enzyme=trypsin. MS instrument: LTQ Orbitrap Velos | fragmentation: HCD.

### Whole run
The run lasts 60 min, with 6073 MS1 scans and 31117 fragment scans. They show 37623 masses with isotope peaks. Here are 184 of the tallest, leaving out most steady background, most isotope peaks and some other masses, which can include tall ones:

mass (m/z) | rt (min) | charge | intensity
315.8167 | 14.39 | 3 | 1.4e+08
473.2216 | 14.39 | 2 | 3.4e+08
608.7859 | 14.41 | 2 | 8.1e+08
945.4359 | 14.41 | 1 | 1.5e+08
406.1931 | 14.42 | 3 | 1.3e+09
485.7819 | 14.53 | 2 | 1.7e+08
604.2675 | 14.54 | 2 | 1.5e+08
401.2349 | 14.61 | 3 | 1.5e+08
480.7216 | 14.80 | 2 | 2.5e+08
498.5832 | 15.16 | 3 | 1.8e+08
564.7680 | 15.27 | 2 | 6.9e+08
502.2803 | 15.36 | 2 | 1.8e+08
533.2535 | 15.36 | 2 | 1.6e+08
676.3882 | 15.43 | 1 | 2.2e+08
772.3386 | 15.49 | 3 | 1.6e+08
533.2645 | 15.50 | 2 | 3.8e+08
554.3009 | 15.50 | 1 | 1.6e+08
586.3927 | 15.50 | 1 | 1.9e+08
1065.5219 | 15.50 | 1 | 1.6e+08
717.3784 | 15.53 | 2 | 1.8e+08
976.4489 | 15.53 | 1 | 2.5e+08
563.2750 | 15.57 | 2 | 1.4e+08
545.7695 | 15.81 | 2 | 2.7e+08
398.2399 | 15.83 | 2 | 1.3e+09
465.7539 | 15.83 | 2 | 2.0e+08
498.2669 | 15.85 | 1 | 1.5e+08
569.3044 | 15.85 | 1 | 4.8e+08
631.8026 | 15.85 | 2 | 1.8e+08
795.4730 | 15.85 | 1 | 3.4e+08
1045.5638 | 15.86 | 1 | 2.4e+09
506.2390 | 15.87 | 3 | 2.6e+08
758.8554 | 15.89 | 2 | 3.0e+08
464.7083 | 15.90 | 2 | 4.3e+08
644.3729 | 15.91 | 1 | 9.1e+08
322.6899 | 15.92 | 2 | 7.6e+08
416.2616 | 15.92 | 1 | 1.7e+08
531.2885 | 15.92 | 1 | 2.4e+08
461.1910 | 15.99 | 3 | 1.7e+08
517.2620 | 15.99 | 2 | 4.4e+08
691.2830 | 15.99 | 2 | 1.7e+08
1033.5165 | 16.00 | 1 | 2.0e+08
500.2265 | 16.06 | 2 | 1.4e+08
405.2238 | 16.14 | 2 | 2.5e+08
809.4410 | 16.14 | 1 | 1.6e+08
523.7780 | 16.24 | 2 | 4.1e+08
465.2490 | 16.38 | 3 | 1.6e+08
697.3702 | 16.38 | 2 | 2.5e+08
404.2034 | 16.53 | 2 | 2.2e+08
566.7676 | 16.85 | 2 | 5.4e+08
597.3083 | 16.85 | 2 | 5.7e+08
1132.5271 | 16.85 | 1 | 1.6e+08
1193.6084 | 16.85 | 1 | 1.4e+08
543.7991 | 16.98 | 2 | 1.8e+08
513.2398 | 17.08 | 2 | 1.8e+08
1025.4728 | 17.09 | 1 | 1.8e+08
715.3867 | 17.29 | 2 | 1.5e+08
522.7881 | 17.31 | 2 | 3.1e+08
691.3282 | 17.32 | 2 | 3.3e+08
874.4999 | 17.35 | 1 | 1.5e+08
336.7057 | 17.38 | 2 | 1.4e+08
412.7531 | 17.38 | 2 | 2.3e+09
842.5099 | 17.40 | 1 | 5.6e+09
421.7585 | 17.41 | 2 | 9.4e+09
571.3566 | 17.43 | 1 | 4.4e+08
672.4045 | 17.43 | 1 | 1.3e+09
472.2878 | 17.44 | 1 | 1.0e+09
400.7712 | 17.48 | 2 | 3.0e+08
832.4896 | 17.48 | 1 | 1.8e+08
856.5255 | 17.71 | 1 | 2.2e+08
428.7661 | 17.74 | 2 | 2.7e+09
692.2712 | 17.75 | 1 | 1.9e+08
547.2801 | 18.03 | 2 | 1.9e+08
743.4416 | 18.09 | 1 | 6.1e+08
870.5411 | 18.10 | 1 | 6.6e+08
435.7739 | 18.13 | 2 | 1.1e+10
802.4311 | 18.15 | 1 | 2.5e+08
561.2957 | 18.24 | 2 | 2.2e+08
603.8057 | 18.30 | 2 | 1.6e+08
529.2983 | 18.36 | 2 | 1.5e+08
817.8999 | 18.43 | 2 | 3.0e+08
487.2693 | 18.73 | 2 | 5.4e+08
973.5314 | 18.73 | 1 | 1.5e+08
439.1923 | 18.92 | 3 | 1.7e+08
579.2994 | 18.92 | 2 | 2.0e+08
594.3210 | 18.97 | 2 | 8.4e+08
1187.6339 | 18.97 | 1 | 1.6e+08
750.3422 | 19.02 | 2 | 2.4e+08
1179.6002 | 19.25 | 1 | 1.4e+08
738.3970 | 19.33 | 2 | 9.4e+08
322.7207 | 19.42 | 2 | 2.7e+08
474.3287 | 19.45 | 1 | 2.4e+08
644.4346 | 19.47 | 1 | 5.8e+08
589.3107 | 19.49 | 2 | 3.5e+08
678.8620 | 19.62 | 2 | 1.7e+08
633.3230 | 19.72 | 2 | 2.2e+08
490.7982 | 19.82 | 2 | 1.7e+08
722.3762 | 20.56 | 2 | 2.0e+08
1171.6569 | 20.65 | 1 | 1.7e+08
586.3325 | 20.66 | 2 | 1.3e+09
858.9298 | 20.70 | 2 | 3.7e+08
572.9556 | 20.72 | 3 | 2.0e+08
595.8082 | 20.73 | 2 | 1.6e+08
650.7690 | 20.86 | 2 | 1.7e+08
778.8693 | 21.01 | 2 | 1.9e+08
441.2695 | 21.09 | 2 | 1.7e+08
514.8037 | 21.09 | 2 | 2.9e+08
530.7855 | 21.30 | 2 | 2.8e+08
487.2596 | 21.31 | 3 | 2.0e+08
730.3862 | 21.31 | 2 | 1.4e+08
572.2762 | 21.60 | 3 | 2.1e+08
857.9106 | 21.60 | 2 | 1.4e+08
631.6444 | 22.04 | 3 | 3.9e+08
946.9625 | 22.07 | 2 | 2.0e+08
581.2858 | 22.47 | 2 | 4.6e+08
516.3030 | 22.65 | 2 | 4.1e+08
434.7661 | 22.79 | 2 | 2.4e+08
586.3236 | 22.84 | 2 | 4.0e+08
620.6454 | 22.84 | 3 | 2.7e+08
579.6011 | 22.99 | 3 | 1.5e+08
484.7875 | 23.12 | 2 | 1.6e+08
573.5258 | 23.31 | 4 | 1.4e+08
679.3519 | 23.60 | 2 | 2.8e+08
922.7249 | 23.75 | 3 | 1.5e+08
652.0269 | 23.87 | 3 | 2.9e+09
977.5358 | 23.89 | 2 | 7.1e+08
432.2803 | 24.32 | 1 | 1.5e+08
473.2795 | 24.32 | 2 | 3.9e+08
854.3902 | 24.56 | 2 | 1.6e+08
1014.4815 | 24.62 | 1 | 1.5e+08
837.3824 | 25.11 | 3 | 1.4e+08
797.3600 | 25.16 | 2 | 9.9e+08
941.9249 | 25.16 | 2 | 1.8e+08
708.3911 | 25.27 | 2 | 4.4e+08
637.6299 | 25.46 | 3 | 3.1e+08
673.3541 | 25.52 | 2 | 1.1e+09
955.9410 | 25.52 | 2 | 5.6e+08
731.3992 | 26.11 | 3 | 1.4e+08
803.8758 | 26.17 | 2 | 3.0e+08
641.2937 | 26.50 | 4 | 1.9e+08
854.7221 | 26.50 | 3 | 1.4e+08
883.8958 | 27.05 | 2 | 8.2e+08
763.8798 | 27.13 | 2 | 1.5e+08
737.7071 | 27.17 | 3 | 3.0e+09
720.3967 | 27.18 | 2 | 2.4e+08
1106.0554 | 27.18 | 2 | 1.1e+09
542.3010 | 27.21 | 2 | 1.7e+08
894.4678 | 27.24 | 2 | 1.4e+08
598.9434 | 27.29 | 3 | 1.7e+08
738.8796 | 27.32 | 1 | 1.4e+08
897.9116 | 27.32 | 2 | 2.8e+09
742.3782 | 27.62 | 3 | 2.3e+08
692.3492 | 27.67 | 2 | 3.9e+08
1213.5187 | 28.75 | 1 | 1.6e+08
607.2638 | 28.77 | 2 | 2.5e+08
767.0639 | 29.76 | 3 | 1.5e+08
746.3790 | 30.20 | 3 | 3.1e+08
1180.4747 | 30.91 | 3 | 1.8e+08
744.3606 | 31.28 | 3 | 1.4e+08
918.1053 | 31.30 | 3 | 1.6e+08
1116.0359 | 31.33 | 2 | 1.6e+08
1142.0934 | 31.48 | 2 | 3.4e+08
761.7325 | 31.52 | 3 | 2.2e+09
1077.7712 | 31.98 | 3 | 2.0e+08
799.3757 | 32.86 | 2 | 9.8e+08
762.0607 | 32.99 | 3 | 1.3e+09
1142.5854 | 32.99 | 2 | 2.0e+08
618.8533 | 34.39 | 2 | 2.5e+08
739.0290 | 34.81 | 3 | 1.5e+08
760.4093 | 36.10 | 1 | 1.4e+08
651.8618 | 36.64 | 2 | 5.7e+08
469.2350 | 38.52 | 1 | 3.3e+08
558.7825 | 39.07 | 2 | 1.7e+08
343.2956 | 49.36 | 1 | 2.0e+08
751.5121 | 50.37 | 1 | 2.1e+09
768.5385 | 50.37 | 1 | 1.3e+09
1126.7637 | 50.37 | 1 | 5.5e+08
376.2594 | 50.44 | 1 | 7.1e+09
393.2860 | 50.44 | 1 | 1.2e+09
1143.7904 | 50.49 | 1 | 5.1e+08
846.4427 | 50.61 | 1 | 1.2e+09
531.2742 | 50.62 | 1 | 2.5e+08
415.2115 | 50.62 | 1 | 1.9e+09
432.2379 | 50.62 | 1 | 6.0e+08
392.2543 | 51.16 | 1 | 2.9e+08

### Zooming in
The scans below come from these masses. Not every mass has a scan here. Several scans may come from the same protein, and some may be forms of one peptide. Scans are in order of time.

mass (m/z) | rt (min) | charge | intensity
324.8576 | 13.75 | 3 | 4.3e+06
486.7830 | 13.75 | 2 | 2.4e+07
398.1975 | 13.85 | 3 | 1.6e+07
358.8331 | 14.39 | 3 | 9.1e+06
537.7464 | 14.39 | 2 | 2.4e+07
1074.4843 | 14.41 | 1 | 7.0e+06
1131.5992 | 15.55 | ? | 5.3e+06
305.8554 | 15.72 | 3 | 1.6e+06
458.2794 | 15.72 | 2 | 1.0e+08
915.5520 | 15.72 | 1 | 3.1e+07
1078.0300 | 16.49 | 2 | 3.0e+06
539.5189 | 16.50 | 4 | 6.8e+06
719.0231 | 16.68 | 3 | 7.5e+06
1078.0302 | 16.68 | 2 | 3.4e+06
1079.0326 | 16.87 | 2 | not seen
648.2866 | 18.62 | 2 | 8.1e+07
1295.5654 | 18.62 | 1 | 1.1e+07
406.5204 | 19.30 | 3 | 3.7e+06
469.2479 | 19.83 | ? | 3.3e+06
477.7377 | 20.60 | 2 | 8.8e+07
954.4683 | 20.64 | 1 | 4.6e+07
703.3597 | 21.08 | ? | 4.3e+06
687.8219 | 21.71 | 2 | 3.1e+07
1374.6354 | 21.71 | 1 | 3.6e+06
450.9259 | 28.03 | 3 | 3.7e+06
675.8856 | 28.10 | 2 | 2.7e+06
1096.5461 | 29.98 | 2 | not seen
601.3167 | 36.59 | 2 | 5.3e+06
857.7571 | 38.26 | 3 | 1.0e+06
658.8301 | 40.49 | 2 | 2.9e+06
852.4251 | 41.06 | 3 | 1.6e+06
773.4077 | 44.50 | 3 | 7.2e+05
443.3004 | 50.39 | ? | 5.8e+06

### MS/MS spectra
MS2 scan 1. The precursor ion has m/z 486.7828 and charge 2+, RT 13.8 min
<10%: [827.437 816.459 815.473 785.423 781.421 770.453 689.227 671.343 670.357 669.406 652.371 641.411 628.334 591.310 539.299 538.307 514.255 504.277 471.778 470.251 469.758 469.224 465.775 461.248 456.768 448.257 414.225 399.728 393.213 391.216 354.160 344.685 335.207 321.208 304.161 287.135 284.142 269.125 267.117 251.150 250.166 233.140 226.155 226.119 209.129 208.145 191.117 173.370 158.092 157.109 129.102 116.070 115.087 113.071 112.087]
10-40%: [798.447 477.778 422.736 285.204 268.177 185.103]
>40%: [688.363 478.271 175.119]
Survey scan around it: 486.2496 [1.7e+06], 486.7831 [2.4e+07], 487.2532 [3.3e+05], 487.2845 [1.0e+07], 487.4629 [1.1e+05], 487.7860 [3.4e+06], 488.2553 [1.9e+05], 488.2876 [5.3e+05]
Peaks accounted for:
y1 +R 175.119
y2 +E 304.161
y4 +SL 504.277
y5 +S 591.310
y6 +P 688.363
y6++ 344.685
y7++ +R 422.736
b2 +KR 285.204
b6 669.406
b6++ 335.207
b7 +E 798.447
b7++ 399.728
y1-H2O 157.109
y1-NH3 158.092
y2-NH3 287.135
y6-H2O 670.357
y6-NH3 671.343
y7-NH3 827.437
y7-NH3++ 414.225
b2-NH3 268.177
b5-H2O 538.307
b5-NH3 539.299
b7-NH3 781.421
b7-NH3++ 391.216
a6 641.411
a7 770.453
parent-H2O++ 477.778
parent-NH3++ 478.271
int PSSLE 514.255
immonium R-NH3 112.087
What it could be:
* KRPSSLER | firm

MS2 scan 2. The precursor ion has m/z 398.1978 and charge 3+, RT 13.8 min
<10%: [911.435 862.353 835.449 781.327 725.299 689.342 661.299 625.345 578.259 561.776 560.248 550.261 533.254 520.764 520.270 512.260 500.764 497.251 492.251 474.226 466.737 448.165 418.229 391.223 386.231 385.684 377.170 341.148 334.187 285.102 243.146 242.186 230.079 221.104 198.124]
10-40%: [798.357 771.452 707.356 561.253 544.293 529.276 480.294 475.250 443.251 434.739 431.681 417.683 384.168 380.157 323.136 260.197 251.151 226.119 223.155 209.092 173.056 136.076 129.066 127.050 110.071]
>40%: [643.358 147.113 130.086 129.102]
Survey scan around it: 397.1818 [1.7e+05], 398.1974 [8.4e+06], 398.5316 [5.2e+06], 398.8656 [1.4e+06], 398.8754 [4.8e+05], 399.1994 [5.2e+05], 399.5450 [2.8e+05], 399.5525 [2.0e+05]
Peaks accounted for:
y1 +K 147.113
y2 +L 260.197
y4 +M[+15.9949]H 544.293
y5 +Y 707.356
y6 +K 835.449
y6++ 418.229
y7++ +N 475.250
b2 +AG 129.066
y1-H2O 129.102
y1-NH3 130.086
y2-H2O 242.186
y4-CH4SO 480.294
y5-CH4SO 643.358
y6-CH4SO 771.452
y6-CH4SO++ 386.231
y7-CH4SO++ 443.251
y7-NH3++ 466.737
int YM[+15.9949]H 448.165
int YM[+15.9949]HL 561.253
immonium H 110.071
immonium Y 136.076
What it could be:
* AGDNKYM[+15.9949]HLK | firm

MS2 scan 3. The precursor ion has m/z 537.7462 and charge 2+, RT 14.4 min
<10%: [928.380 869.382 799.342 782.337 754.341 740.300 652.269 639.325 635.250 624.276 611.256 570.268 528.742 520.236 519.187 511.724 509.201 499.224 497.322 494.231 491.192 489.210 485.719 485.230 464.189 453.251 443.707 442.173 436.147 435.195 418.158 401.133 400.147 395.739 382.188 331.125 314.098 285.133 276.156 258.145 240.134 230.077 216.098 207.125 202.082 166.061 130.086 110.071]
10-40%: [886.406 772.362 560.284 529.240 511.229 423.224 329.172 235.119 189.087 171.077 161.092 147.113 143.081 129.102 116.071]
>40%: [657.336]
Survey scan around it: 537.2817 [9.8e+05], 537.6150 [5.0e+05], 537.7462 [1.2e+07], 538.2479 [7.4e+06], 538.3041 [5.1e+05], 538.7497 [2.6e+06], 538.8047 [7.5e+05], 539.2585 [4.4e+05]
Peaks accounted for:
y1 +K 147.113
y2 +E 276.156
y3 +F 423.224
y4 +H 560.284
y5 +P 657.336
y5++ 329.172
y6 +D 772.362
y7 +N 886.406
y7++ 443.707
y8++ +T 494.231
b2 +ST 189.087
b4 +ND 418.158
b6 +PH 652.269
b7 +F 799.342
b8 +E 928.380
y1-H2O 129.102
y1-NH3 130.086
y2-H2O 258.145
y5-H2O 639.325
y7-NH3 869.382
y7-NH3++ 435.195
y8-H2O++ 485.230
y8-NH3++ 485.719
b2-H2O 171.077
b4-H2O 400.147
b4-NH3 401.133
a2 161.092
a6 624.276
parent-H2O++ 528.742
int ND-CO 202.082
int PH-CO 207.125
int TN 216.098
int ND 230.077
int PH 235.119
int HF 285.133
int TND 331.125
int PHF 382.188
int NDPH 464.189
int PHFE 511.229
immonium H 110.071
What it could be:
* STNDPHFEK | firm

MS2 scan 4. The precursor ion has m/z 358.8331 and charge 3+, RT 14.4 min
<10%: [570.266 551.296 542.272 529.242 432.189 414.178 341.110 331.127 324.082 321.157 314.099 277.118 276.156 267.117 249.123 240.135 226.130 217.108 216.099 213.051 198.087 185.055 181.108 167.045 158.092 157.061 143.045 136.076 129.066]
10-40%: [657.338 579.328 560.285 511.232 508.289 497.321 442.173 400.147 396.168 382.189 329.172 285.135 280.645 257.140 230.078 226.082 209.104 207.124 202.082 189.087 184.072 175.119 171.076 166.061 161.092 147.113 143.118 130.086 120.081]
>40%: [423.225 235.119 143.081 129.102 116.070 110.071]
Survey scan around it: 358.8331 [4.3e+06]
Same neutral mass as scan 3, in a different charge state and at about the same time. Recurring here: that scan's b2, y1, y2, y3, y4, y5 and y5++.
Peaks accounted for:
y1 +K 147.113
y2 +E 276.156
y3 +F 423.225
y4 +H 560.285
y4++ 280.645
y5 +P 657.338
y5++ 329.172
b2 +ST 189.087
y1-H2O 129.102
y1-NH3 130.086
y4-H2O 542.272
b2-H2O 171.076
b4-H2O 400.147
a2 161.092
int TND 331.127
int PHF 382.189
int HFE-H2O 396.168
int HFE 414.178
int PHFE 511.232
immonium H 110.071
immonium F 120.081
What it could be:
* STNDPHFEK | firm

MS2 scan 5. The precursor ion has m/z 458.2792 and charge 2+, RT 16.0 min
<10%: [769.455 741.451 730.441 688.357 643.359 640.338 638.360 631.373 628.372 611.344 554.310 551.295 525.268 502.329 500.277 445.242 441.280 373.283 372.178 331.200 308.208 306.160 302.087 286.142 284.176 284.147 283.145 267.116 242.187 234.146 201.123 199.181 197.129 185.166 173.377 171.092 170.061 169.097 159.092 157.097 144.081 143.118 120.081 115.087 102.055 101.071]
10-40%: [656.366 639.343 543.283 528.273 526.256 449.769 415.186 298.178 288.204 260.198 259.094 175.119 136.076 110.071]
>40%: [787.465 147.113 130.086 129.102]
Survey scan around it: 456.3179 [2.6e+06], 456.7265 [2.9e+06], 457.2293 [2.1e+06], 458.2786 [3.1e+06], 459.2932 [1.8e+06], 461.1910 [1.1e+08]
Peaks accounted for:
y1 +K 147.113
y2 +I 260.198
y3 +I 373.283
y4 +E 502.329
y5 +E 631.373
y6 +V 730.441
y7 +G 787.465
b5 543.283
b6 +I 656.366
b7 +I 769.455
y1-H2O 129.102
y1-NH3 130.086
y2-H2O 242.187
b2-NH3 169.097
b5-H2O 525.268
b5-NH3 526.256
b6-H2O 638.360
b6-NH3 639.343
a6 628.372
parent-NH3++ 449.769
int GV 157.097
int EE 259.094
int GVE 286.142
int EEI 372.178
int GVEE 415.186
immonium E 102.055
What it could be:
* KGVEEIIK | firm

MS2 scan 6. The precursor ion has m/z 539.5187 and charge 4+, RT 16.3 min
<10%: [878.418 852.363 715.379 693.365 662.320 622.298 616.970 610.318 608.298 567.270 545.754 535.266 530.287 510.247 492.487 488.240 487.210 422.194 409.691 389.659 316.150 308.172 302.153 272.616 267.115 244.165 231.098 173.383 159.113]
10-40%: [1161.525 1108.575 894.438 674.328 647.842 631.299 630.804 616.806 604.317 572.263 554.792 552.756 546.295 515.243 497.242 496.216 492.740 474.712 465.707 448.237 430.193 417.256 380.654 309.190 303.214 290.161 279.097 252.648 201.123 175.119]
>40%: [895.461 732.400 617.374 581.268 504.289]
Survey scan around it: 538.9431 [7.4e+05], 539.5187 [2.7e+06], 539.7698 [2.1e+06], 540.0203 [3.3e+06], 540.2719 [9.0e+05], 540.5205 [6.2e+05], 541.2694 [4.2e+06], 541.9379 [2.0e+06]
Peaks accounted for:
y1 +R 175.119
y2 +K 303.214
y3 +N 417.256
y4 +S 504.289
y4++ 252.648
y5 +I 617.374
y5++ 309.190
y6 +D 732.400
y7 +Y 895.461
y7++ 448.237
y10 +GGV 1108.575
y10++ 554.792
y12++ +SV 647.842
y18+++ 662.320
b3 +GIH 308.172
b6 +GEH 631.299
b6++ 316.150
b9++ +TES 474.712
b11++ +VG 552.756
b12 +G 1161.525
b12++ 581.268
b13++ +V 630.804
y6-NH3 715.379
b3-H2O 290.161
b8-H2O++ 422.194
b9-H2O++ 465.707
b10-H2O++ 515.243
b12-H2O++ 572.263
parent-NH3++++ 535.266
int IS 201.123
int TE 231.098
int YD 279.097
int DISN 430.193
What it could be:
* GIHGEHTESVGGVYDISNKR | firm

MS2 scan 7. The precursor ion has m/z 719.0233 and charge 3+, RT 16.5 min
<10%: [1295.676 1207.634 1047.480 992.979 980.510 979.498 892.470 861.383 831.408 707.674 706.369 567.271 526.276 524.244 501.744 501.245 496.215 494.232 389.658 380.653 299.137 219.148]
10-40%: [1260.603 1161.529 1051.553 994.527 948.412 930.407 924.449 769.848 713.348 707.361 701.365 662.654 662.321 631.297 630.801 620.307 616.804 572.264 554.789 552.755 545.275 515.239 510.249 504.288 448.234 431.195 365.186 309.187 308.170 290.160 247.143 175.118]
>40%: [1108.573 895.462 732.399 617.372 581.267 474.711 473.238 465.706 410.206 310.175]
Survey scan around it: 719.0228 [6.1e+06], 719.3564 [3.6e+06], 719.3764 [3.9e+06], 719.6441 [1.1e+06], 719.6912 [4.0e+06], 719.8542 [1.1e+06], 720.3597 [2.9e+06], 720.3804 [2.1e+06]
Same neutral mass as scan 6, in a different charge state and at about the same time. Recurring here: that scan's y5, y5++, y6, y7, y7++, y10, y10++ and y18+++.
Peaks accounted for:
y1 +R 175.118
y4 +SNK 504.288
y5 +I 617.372
y5++ 309.187
y6 +D 732.399
y7 +Y 895.462
y7++ 448.234
y8 +V 994.527
y9 +G 1051.553
y9++ 526.276
y10 +G 1108.573
y10++ 554.789
y11 +V 1207.634
y15++ 831.408
y17++ +GE 924.449
y18++ +H 992.979
y18+++ 662.321
b3 +GIH 308.170
b5 +GE 494.232
b6 +H 631.297
b8 +TE 861.383
b8++ 431.195
b9 +S 948.412
b9++ 474.711
b10 +V 1047.480
b10++ 524.244
b11++ +G 552.755
b12 +G 1161.529
b12++ 581.267
b13 +V 1260.603
b13++ 630.801
b15++ +YD 769.848
b3-H2O 290.160
b9-H2O 930.407
b9-H2O++ 465.706
b10-H2O++ 515.239
b12-H2O++ 572.264
parent-NH3+++ 713.348
y18+++ M+1 662.654
What it could be:
* GIHGEHTESVGGVYDISNKR | firm

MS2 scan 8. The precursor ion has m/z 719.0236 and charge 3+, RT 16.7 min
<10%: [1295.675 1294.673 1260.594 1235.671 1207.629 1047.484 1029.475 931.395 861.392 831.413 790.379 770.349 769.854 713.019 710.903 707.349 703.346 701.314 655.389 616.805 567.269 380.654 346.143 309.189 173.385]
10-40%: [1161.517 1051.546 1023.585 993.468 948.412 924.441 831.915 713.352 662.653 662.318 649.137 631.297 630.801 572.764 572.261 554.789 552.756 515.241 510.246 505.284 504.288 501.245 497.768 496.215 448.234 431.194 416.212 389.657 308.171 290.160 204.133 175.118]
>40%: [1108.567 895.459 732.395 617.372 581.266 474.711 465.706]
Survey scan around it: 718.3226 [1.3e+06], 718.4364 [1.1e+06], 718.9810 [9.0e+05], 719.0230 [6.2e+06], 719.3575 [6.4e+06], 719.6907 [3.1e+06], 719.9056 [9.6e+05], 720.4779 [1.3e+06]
Same precursor as scan 7 and at about the same time. Recurring here: scan 7's y7++, y9, y10, y10++, y11, y15++, y17++ and y18+++.
Peaks accounted for:
y1 +R 175.118
y4 +SNK 504.288
y5 +I 617.372
y5++ 309.189
y6 +D 732.395
y7 +Y 895.459
y7++ 448.234
y8++ +V 497.768
y9 +G 1051.546
y10 +G 1108.567
y10++ 554.789
y11 +V 1207.629
y12 +S 1294.673
y15++ +HTE 831.413
y17++ +GE 924.441
y18+++ +H 662.318
b3 +GIH 308.171
b6 +GEH 631.297
b8 +TE 861.392
b8++ 431.194
b9 +S 948.412
b9++ 474.711
b10 +V 1047.484
b11++ +G 552.756
b12 +G 1161.517
b12++ 581.266
b13 +V 1260.594
b13++ 630.801
b3-H2O 290.160
b9-H2O++ 465.706
b10-H2O 1029.475
b10-H2O++ 515.241
b12-H2O++ 572.261
parent-H2O+++ 713.019
parent-NH3+++ 713.352
b12-H2O++ M+1 572.764
y18+++ M+1 662.653
y15++ M+1 831.915
y12 M+1 1295.675
What it could be:
* GIHGEHTESVGGVYDISNKR | firm

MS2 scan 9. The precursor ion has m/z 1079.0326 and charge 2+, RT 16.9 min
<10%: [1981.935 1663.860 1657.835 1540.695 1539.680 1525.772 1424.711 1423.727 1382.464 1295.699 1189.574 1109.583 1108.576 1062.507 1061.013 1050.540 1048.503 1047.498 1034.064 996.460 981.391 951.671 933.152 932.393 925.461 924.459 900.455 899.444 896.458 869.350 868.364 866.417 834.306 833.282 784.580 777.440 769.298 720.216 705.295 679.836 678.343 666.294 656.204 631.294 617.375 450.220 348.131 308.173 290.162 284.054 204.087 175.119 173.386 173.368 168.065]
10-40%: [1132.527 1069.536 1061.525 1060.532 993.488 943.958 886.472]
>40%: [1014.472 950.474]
Peaks accounted for:
y1 +R 175.119
y5 617.375
y10 1108.576
y13 +ESV 1423.727
y17++ 924.459
b3 +GIH 308.173
b6 +GEH 631.294
b10 1047.498
b3-H2O 290.162
parent-NH3++ 1069.536
b10 M+1 1048.503
y10 M+1 1109.583
What it could be:
* GIHGEHTESVGGVYDISNKR picked at isotope +2 | fair

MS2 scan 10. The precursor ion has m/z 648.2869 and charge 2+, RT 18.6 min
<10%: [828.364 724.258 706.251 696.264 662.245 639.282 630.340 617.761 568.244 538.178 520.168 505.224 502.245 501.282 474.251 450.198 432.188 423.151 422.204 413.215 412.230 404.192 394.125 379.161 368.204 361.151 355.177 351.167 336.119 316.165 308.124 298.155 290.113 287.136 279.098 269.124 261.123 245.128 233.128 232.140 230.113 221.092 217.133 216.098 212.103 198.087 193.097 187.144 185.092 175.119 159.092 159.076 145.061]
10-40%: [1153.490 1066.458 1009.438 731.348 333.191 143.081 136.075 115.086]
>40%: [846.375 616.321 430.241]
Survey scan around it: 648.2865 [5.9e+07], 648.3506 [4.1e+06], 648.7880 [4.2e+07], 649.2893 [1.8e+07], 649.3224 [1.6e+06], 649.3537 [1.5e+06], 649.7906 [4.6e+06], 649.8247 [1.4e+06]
Peaks accounted for:
y1 +R 175.119
y2 +G 232.140
y3 +T 333.191
y4 +P 430.241
y5 +W 616.321
y6 +D 731.348
y7 +D 846.375
y8 +Y 1009.438
y8++ 505.224
y9 +G 1066.458
y10 +S 1153.490
b2 +AA 143.081
b3 +S 230.113
b4 +G 287.136
b5 +Y 450.198
y3-NH3 316.165
y4-H2O 412.230
y4-NH3 413.215
y7-H2O 828.364
y10-H2O++ 568.244
b3-H2O 212.103
b4-H2O 269.124
b5-H2O 432.188
b7-H2O 662.245
a2 115.086
a5 422.204
parent-H2O++ 639.282
int SG 145.061
int AS 159.076
int GY-CO 193.097
int ASG-H2O 198.087
int ASG 216.098
int GY 221.092
int YD 279.098
int SGY-H2O 290.113
int SGY 308.124
int GYD 336.119
int ASGY 379.161
int YDD 394.125
int SGYD 423.151
immonium Y 136.075
immonium W 159.092
What it could be:
* AASGYDDWPTGR | firm

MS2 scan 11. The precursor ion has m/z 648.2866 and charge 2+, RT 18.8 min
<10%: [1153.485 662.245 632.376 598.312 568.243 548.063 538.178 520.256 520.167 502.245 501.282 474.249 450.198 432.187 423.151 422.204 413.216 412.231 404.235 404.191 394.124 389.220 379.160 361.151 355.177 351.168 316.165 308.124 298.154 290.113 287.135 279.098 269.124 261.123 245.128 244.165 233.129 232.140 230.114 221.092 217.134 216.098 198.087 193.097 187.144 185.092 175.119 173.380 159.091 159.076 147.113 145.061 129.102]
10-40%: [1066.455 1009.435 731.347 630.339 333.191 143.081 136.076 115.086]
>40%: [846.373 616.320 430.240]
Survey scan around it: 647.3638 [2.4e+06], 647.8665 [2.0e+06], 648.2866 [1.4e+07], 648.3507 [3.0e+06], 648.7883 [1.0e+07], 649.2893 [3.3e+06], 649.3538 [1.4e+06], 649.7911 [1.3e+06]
Same precursor as scan 10 and at about the same time. The peaks in common include scan 10's y3, y4, y5, y6, y7, y8, y9 and y10.
Peaks accounted for:
y1 +R 175.119
y2 +G 232.140
y3 +T 333.191
y4 +P 430.240
y5 +W 616.320
y6 +D 731.347
y7 +D 846.373
y8 +Y 1009.435
y9 +G 1066.455
y10 +S 1153.485
b2 +AA 143.081
b3 +S 230.114
b4 +G 287.135
b5 +Y 450.198
y3-NH3 316.165
y4-H2O 412.231
y4-NH3 413.216
y5-H2O 598.312
y10-H2O++ 568.243
b4-H2O 269.124
b5-H2O 432.187
b7-H2O 662.245
a2 115.086
a5 422.204
int SG 145.061
int AS 159.076
int GY-CO 193.097
int ASG-H2O 198.087
int ASG 216.098
int GY 221.092
int YD 279.098
int SGY-H2O 290.113
int SGY 308.124
int ASGY 379.160
int YDD 394.124
int SGYD 423.151
immonium Y 136.076
immonium W 159.091
What it could be:
* AASGYDDWPTGR | firm

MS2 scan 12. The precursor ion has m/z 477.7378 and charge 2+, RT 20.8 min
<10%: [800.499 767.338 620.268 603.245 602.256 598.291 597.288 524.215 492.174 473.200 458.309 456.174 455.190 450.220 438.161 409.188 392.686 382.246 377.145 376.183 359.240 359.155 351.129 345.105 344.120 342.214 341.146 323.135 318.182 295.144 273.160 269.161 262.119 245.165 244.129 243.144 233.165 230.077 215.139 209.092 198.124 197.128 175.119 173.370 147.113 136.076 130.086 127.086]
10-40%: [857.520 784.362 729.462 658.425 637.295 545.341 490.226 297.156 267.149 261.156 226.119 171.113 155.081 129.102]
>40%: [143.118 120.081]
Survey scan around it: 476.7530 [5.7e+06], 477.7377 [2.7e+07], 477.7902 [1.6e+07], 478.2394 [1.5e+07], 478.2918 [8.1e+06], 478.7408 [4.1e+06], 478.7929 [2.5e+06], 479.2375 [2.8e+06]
Peaks accounted for:
y1 +K 147.113
y2 +N 261.156
y3 +D 376.183
y4 +N 490.226
y5 +F 637.295
y6 +F 784.362
y6++ 392.686
b2 +GI 171.113
b3 +F 318.182
y1-H2O 129.102
y1-NH3 130.086
y2-H2O 243.144
y2-NH3 244.129
y3-NH3 359.155
y4-NH3 473.200
y5-NH3 620.268
y6-NH3 767.338
a2 143.118
int ND 230.077
int FN 262.119
int FF-CO 267.149
int FF 295.144
int NDN 344.120
int FND 377.145
int FFN 409.188
int FFND 524.215
immonium F 120.081
What it could be:
* GIFFNDNK | firm

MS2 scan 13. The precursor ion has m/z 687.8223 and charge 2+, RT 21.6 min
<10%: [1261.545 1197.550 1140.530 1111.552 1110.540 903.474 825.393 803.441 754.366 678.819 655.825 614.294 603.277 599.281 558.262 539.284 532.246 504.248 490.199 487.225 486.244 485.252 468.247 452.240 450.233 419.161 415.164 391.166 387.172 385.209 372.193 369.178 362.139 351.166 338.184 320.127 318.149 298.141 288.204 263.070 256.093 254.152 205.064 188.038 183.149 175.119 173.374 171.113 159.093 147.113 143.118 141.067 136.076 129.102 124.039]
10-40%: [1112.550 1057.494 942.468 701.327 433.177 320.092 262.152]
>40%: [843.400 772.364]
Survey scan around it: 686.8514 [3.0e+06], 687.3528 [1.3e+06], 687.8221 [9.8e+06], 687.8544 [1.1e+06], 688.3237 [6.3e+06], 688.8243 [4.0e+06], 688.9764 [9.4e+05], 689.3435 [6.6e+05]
Peaks accounted for:
y1 +R 175.119
y2 +Y 338.184
y3 +F 485.252
y4 +E 614.294
y5 +S 701.327
y6 +A 772.364
y7 +A 843.400
y8 +V 942.468
y9 +D 1057.494
y11 +GM[+15.9949] 1261.545
b2 +IG 171.113
b3 +M[+15.9949] 318.149
b4 +D 433.177
b5 +V 532.246
b6 +A 603.277
y7-H2O 825.393
y10-CH4SO 1140.530
y11-CH4SO 1197.550
b3-CH4SO 254.152
b4-CH4SO 369.178
b4-H2O 415.164
b5-CH4SO 468.247
b6-CH4SO 539.284
a2 143.118
a5 504.248
parent-CH4SO++ 655.825
parent-H2O++ 678.819
int GM[+15.9949] 205.064
int M[+15.9949]D 263.070
int GM[+15.9949]D 320.092
int M[+15.9949]DV 362.139
int GM[+15.9949]DV 419.161
immonium Y 136.076
What it could be:
* IGM[+15.9949]DVAASEFYR | firm

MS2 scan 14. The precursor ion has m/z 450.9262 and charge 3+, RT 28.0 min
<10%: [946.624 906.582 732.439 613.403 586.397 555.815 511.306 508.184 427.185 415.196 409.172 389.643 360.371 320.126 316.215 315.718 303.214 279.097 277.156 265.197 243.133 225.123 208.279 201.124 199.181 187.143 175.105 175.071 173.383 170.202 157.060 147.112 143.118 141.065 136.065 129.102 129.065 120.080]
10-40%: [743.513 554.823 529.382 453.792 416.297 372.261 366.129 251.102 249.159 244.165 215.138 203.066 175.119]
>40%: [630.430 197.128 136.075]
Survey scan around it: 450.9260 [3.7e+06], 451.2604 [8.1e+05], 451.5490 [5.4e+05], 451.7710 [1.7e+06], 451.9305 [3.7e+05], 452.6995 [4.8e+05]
Peaks accounted for:
y1 +R 175.119
y2 +K 303.214
y3 +L 416.297
y4 +I 529.382
y4++ 265.197
y5 +T 630.430
y5++ 315.718
y6 +I 743.513
y6++ 372.261
y7 +Y 906.582
y7++ 453.792
y8++ +D 511.306
y9++ +S 554.823
b2 +EL 243.133
y5-NH3 613.403
b2-H2O 225.123
b4-H2O 427.185
a2 215.138
int SD-CO 175.071
int LS 201.124
int SD 203.066
int YI-CO 249.159
int DY-CO 251.102
int YI 277.156
int DY 279.097
int SDY 366.129
immonium Y 136.075
What it could be:
* ELSDYITILKR | firm

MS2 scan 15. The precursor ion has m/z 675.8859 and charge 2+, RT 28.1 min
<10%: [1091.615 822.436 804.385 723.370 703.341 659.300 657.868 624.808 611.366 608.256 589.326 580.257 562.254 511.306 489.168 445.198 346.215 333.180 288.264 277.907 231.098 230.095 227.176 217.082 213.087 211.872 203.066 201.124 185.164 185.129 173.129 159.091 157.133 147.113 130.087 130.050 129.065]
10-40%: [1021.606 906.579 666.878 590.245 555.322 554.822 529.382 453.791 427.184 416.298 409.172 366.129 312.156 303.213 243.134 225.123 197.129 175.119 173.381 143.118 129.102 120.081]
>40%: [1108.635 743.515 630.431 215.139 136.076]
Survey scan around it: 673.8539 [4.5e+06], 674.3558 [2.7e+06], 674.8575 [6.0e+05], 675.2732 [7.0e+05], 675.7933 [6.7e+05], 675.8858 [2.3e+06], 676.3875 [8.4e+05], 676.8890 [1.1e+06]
The same neutral mass as scan 14, at another charge and at about the same time. The peaks in common include that scan's y3, y4, y5, y6, y7, y7++, y8++ and y9++.
Peaks accounted for:
y1 +R 175.119
y2 +K 303.213
y3 +L 416.298
y4 +I 529.382
y5 +T 630.431
y6 +I 743.515
y7 +Y 906.579
y7++ 453.791
y8 +D 1021.606
y8++ 511.306
y9 +S 1108.635
y9++ 554.822
y10++ +L 611.366
b2 +EL 243.134
b4 +SD 445.198
b5 +Y 608.256
y9-NH3 1091.615
b2-H2O 225.123
b3-H2O 312.156
b4-H2O 427.184
b5-H2O 590.245
b7-H2O 804.385
a2 215.139
parent-H2O++ 666.878
int LS-CO 173.129
int LS 201.124
int SD 203.066
int IL 227.176
int SDY 366.129
immonium Y 136.076
y9++ M+1 555.322
What it could be:
* ELSDYITILKR | firm

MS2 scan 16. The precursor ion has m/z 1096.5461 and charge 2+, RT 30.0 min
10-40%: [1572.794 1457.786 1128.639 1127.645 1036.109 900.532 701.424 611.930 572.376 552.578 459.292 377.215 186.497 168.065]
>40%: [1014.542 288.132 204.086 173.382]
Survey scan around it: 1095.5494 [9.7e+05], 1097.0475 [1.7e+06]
Peaks accounted for:
y5 459.292
y6 +L 572.376
y7 +E 701.424
y9 +AQ 900.532
y10 +N 1014.542
y11 +I 1127.645
b3-H2O 288.132
y11 M+1 1128.639
What it could be:
* FSAVDTDGNGTINAQELGAALK | good

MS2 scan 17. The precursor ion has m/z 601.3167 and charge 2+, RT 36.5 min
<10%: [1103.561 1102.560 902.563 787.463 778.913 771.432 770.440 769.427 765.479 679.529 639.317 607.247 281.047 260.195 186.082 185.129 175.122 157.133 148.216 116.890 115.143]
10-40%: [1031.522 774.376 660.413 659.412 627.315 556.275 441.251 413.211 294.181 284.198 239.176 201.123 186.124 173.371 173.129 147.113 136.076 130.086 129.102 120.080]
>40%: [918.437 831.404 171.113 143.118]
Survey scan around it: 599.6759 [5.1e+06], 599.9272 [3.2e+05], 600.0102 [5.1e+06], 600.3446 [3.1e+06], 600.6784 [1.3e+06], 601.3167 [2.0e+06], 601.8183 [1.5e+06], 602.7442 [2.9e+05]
Peaks accounted for:
y1 +K 147.113
y2 +F 294.181
y3 +F 441.251
y4 +D 556.275
y5 +A 627.315
y6 +F 774.376
y7 +G 831.404
y8 +S 918.437
y9 +L 1031.522
y10 +A 1102.560
b2 +VA 171.113
b3 +L 284.198
y1-H2O 129.102
y1-NH3 130.086
a2 143.118
int AL-CO 157.133
int LS-CO 173.129
int AL 185.129
int LS 201.123
immonium F 120.080
y10 M+1 1103.561
What it could be:
* VALSGFADFFK | firm

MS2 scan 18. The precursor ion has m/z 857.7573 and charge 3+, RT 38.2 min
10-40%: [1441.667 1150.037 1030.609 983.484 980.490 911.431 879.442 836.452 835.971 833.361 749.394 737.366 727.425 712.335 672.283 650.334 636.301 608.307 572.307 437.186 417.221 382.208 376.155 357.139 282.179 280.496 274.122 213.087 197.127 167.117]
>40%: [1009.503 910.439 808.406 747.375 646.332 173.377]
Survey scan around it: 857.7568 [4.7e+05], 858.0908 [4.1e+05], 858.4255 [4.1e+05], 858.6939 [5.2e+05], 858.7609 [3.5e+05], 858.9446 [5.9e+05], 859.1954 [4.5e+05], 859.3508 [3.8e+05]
Peaks accounted for:
y3 +QNR 417.221
y5 +QT 646.332
y6 +T 747.375
y7 +Y 910.439
y8 +V 1009.503
y12 1441.667
b3 +M[+15.9949]DI 376.155
b5 +FL 636.301
b6 +L 749.394
y12-H2O++ 712.335
b5-CH4SO 572.307
int PVAN 382.208
What it could be:
* M[+15.9949]DIFLLPVANPDGYVYTQTQNR | good

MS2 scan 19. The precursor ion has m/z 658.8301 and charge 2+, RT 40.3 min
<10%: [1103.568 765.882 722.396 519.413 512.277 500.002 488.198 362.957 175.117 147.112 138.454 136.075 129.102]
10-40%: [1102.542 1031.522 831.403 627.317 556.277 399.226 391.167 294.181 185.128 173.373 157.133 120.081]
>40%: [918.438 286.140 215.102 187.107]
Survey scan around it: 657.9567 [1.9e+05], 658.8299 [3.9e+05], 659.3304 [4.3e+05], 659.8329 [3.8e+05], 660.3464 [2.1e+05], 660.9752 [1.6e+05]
Compared with scan 17, the neutral mass is about 115.03 Da heavier. Shared peaks include scan 17's y1, y2, y4, y5, y7, y8 and y9. Shifted by that mass: that scan's b2 to 286.140 (b3 here), b3 to 399.226 (b4 here).
Peaks accounted for:
y1 +K 147.112
y2 +F 294.181
y4 +DF 556.277
y5 +A 627.317
y7 +GF 831.403
y8 +S 918.438
y9 +L 1031.522
b2 +DV 215.102
b3 +A 286.140
b4 +L 399.226
y1-H2O 129.102
a2 187.107
int AL-CO 157.133
int AL 185.128
immonium F 120.081
What it could be:
* DVALSGFADFFK | firm

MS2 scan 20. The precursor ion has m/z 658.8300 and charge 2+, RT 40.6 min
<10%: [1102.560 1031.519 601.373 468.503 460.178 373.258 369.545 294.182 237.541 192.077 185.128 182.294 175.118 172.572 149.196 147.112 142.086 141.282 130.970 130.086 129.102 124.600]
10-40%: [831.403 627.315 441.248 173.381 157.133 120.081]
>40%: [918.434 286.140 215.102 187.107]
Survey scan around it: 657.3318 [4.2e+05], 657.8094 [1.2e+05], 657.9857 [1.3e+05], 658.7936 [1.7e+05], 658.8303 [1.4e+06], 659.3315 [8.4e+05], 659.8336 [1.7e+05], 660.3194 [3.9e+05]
The same precursor as scan 19 and at about the same time. The peaks in common include that scan's b2, b3, y1, y2, y5, y7, y8 and y9.
Peaks accounted for:
y1 +K 147.112
y2 +F 294.182
y3 +F 441.248
y5 +AD 627.315
y7 +GF 831.403
y8 +S 918.434
y9 +L 1031.519
y10 +A 1102.560
b2 +DV 215.102
b3 +A 286.140
y1-H2O 129.102
y1-NH3 130.086
a2 187.107
int AL-CO 157.133
int AL 185.128
immonium F 120.081
What it could be:
* DVALSGFADFFK | firm

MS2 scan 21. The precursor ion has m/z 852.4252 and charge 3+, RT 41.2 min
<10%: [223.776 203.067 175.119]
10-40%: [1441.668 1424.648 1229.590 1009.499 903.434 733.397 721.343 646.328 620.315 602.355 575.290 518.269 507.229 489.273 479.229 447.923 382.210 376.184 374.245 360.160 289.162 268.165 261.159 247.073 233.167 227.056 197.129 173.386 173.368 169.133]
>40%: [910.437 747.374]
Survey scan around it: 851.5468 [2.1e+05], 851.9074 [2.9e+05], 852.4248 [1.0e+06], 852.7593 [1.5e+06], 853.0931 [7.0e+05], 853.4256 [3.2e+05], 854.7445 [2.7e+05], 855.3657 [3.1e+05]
Compared with scan 18, the neutral mass is about 16.00 Da lighter. The peaks in common include that scan's y5, y6, y7, y8 and y12. Shifted by that mass: scan 18's b3 to 360.160, b5 to 620.315, b6 to 733.397.
Peaks accounted for:
y1 +R 175.119
y2 +N 289.162
y4 +TQ 518.269
y5 +Q 646.328
y6 +T 747.374
y7 +Y 910.437
y8 +V 1009.499
y10 +GY 1229.590
y12 +PD 1441.668
y12++ 721.343
b2 +MD 247.073
b3 +I 360.160
b4 +F 507.229
b5 +L 620.315
b6 +L 733.397
y12-NH3 1424.648
y16-NH3++ 903.434
a4 479.229
int PV-CO 169.133
int PV 197.129
int IF-CO 233.167
int IF 261.159
int PVA 268.165
int IFL 374.245
int DIF 376.184
int PVAN 382.210
int DIFL 489.273
What it could be:
* MDIFLLPVANPDGYVYTQTQNR | firm

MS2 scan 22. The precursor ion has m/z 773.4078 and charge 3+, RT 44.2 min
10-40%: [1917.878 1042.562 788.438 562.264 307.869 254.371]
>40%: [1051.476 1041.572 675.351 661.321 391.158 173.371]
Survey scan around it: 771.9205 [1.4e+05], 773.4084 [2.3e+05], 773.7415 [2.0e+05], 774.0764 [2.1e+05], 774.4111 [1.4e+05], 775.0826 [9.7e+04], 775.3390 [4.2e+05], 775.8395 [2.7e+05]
Peaks accounted for:
y4 562.264
y5 +L 675.351
y6 +I 788.438
y9 +GPV 1041.572
b6 661.321
b9 +FQD 1051.476
What it could be:
* PEAYTVFQDLLGPVILDYHK | good

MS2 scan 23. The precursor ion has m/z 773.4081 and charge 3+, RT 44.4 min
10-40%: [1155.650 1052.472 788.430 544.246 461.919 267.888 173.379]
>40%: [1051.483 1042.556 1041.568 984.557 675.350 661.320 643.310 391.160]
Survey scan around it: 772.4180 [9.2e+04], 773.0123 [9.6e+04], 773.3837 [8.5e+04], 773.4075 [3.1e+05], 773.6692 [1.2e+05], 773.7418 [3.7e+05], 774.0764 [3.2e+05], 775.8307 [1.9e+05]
The same precursor as scan 22 and at about the same time. The peaks in common include scan 22's b6, b9, y5, y6 and y9.
Peaks accounted for:
y5 675.350
y6 +I 788.430
y8 +PV 984.557
y9 +G 1041.568
b6 661.320
b9 +FQD 1051.483
b5-H2O 544.246
b6-H2O 643.310
int FQD 391.160
What it could be:
* PEAYTVFQDLLGPVILDYHK | good

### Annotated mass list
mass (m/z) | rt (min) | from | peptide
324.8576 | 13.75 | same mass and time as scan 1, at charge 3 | KRPSSLER
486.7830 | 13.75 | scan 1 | KRPSSLER
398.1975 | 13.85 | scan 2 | AGDNKYM[+15.9949]HLK
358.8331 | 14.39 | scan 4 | STNDPHFEK
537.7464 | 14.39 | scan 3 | STNDPHFEK
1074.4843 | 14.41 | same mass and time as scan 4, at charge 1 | STNDPHFEK
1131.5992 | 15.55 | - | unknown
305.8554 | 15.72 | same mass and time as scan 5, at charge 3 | KGVEEIIK
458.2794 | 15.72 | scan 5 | KGVEEIIK
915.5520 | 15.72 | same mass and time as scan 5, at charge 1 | KGVEEIIK
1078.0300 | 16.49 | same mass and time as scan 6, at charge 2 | GIHGEHTESVGGVYDISNKR
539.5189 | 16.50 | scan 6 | GIHGEHTESVGGVYDISNKR
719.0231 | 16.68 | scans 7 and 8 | GIHGEHTESVGGVYDISNKR
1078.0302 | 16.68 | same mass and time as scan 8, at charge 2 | GIHGEHTESVGGVYDISNKR
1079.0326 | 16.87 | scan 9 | GIHGEHTESVGGVYDISNKR picked at isotope +2 (uncertain)
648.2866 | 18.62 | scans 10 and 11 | AASGYDDWPTGR
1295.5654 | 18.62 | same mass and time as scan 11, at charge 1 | AASGYDDWPTGR
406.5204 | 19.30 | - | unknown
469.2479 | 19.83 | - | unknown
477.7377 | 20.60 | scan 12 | GIFFNDNK
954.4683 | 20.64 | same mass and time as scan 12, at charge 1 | GIFFNDNK
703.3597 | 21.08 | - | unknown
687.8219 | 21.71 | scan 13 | IGM[+15.9949]DVAASEFYR
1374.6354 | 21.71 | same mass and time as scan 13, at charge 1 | IGM[+15.9949]DVAASEFYR
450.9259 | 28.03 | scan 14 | ELSDYITILKR
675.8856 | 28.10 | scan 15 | ELSDYITILKR
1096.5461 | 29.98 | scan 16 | FSAVDTDGNGTINAQELGAALK
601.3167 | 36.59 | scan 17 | VALSGFADFFK
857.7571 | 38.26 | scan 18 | M[+15.9949]DIFLLPVANPDGYVYTQTQNR
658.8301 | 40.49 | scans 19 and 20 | DVALSGFADFFK
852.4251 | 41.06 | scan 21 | MDIFLLPVANPDGYVYTQTQNR
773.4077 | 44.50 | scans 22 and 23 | PEAYTVFQDLLGPVILDYHK
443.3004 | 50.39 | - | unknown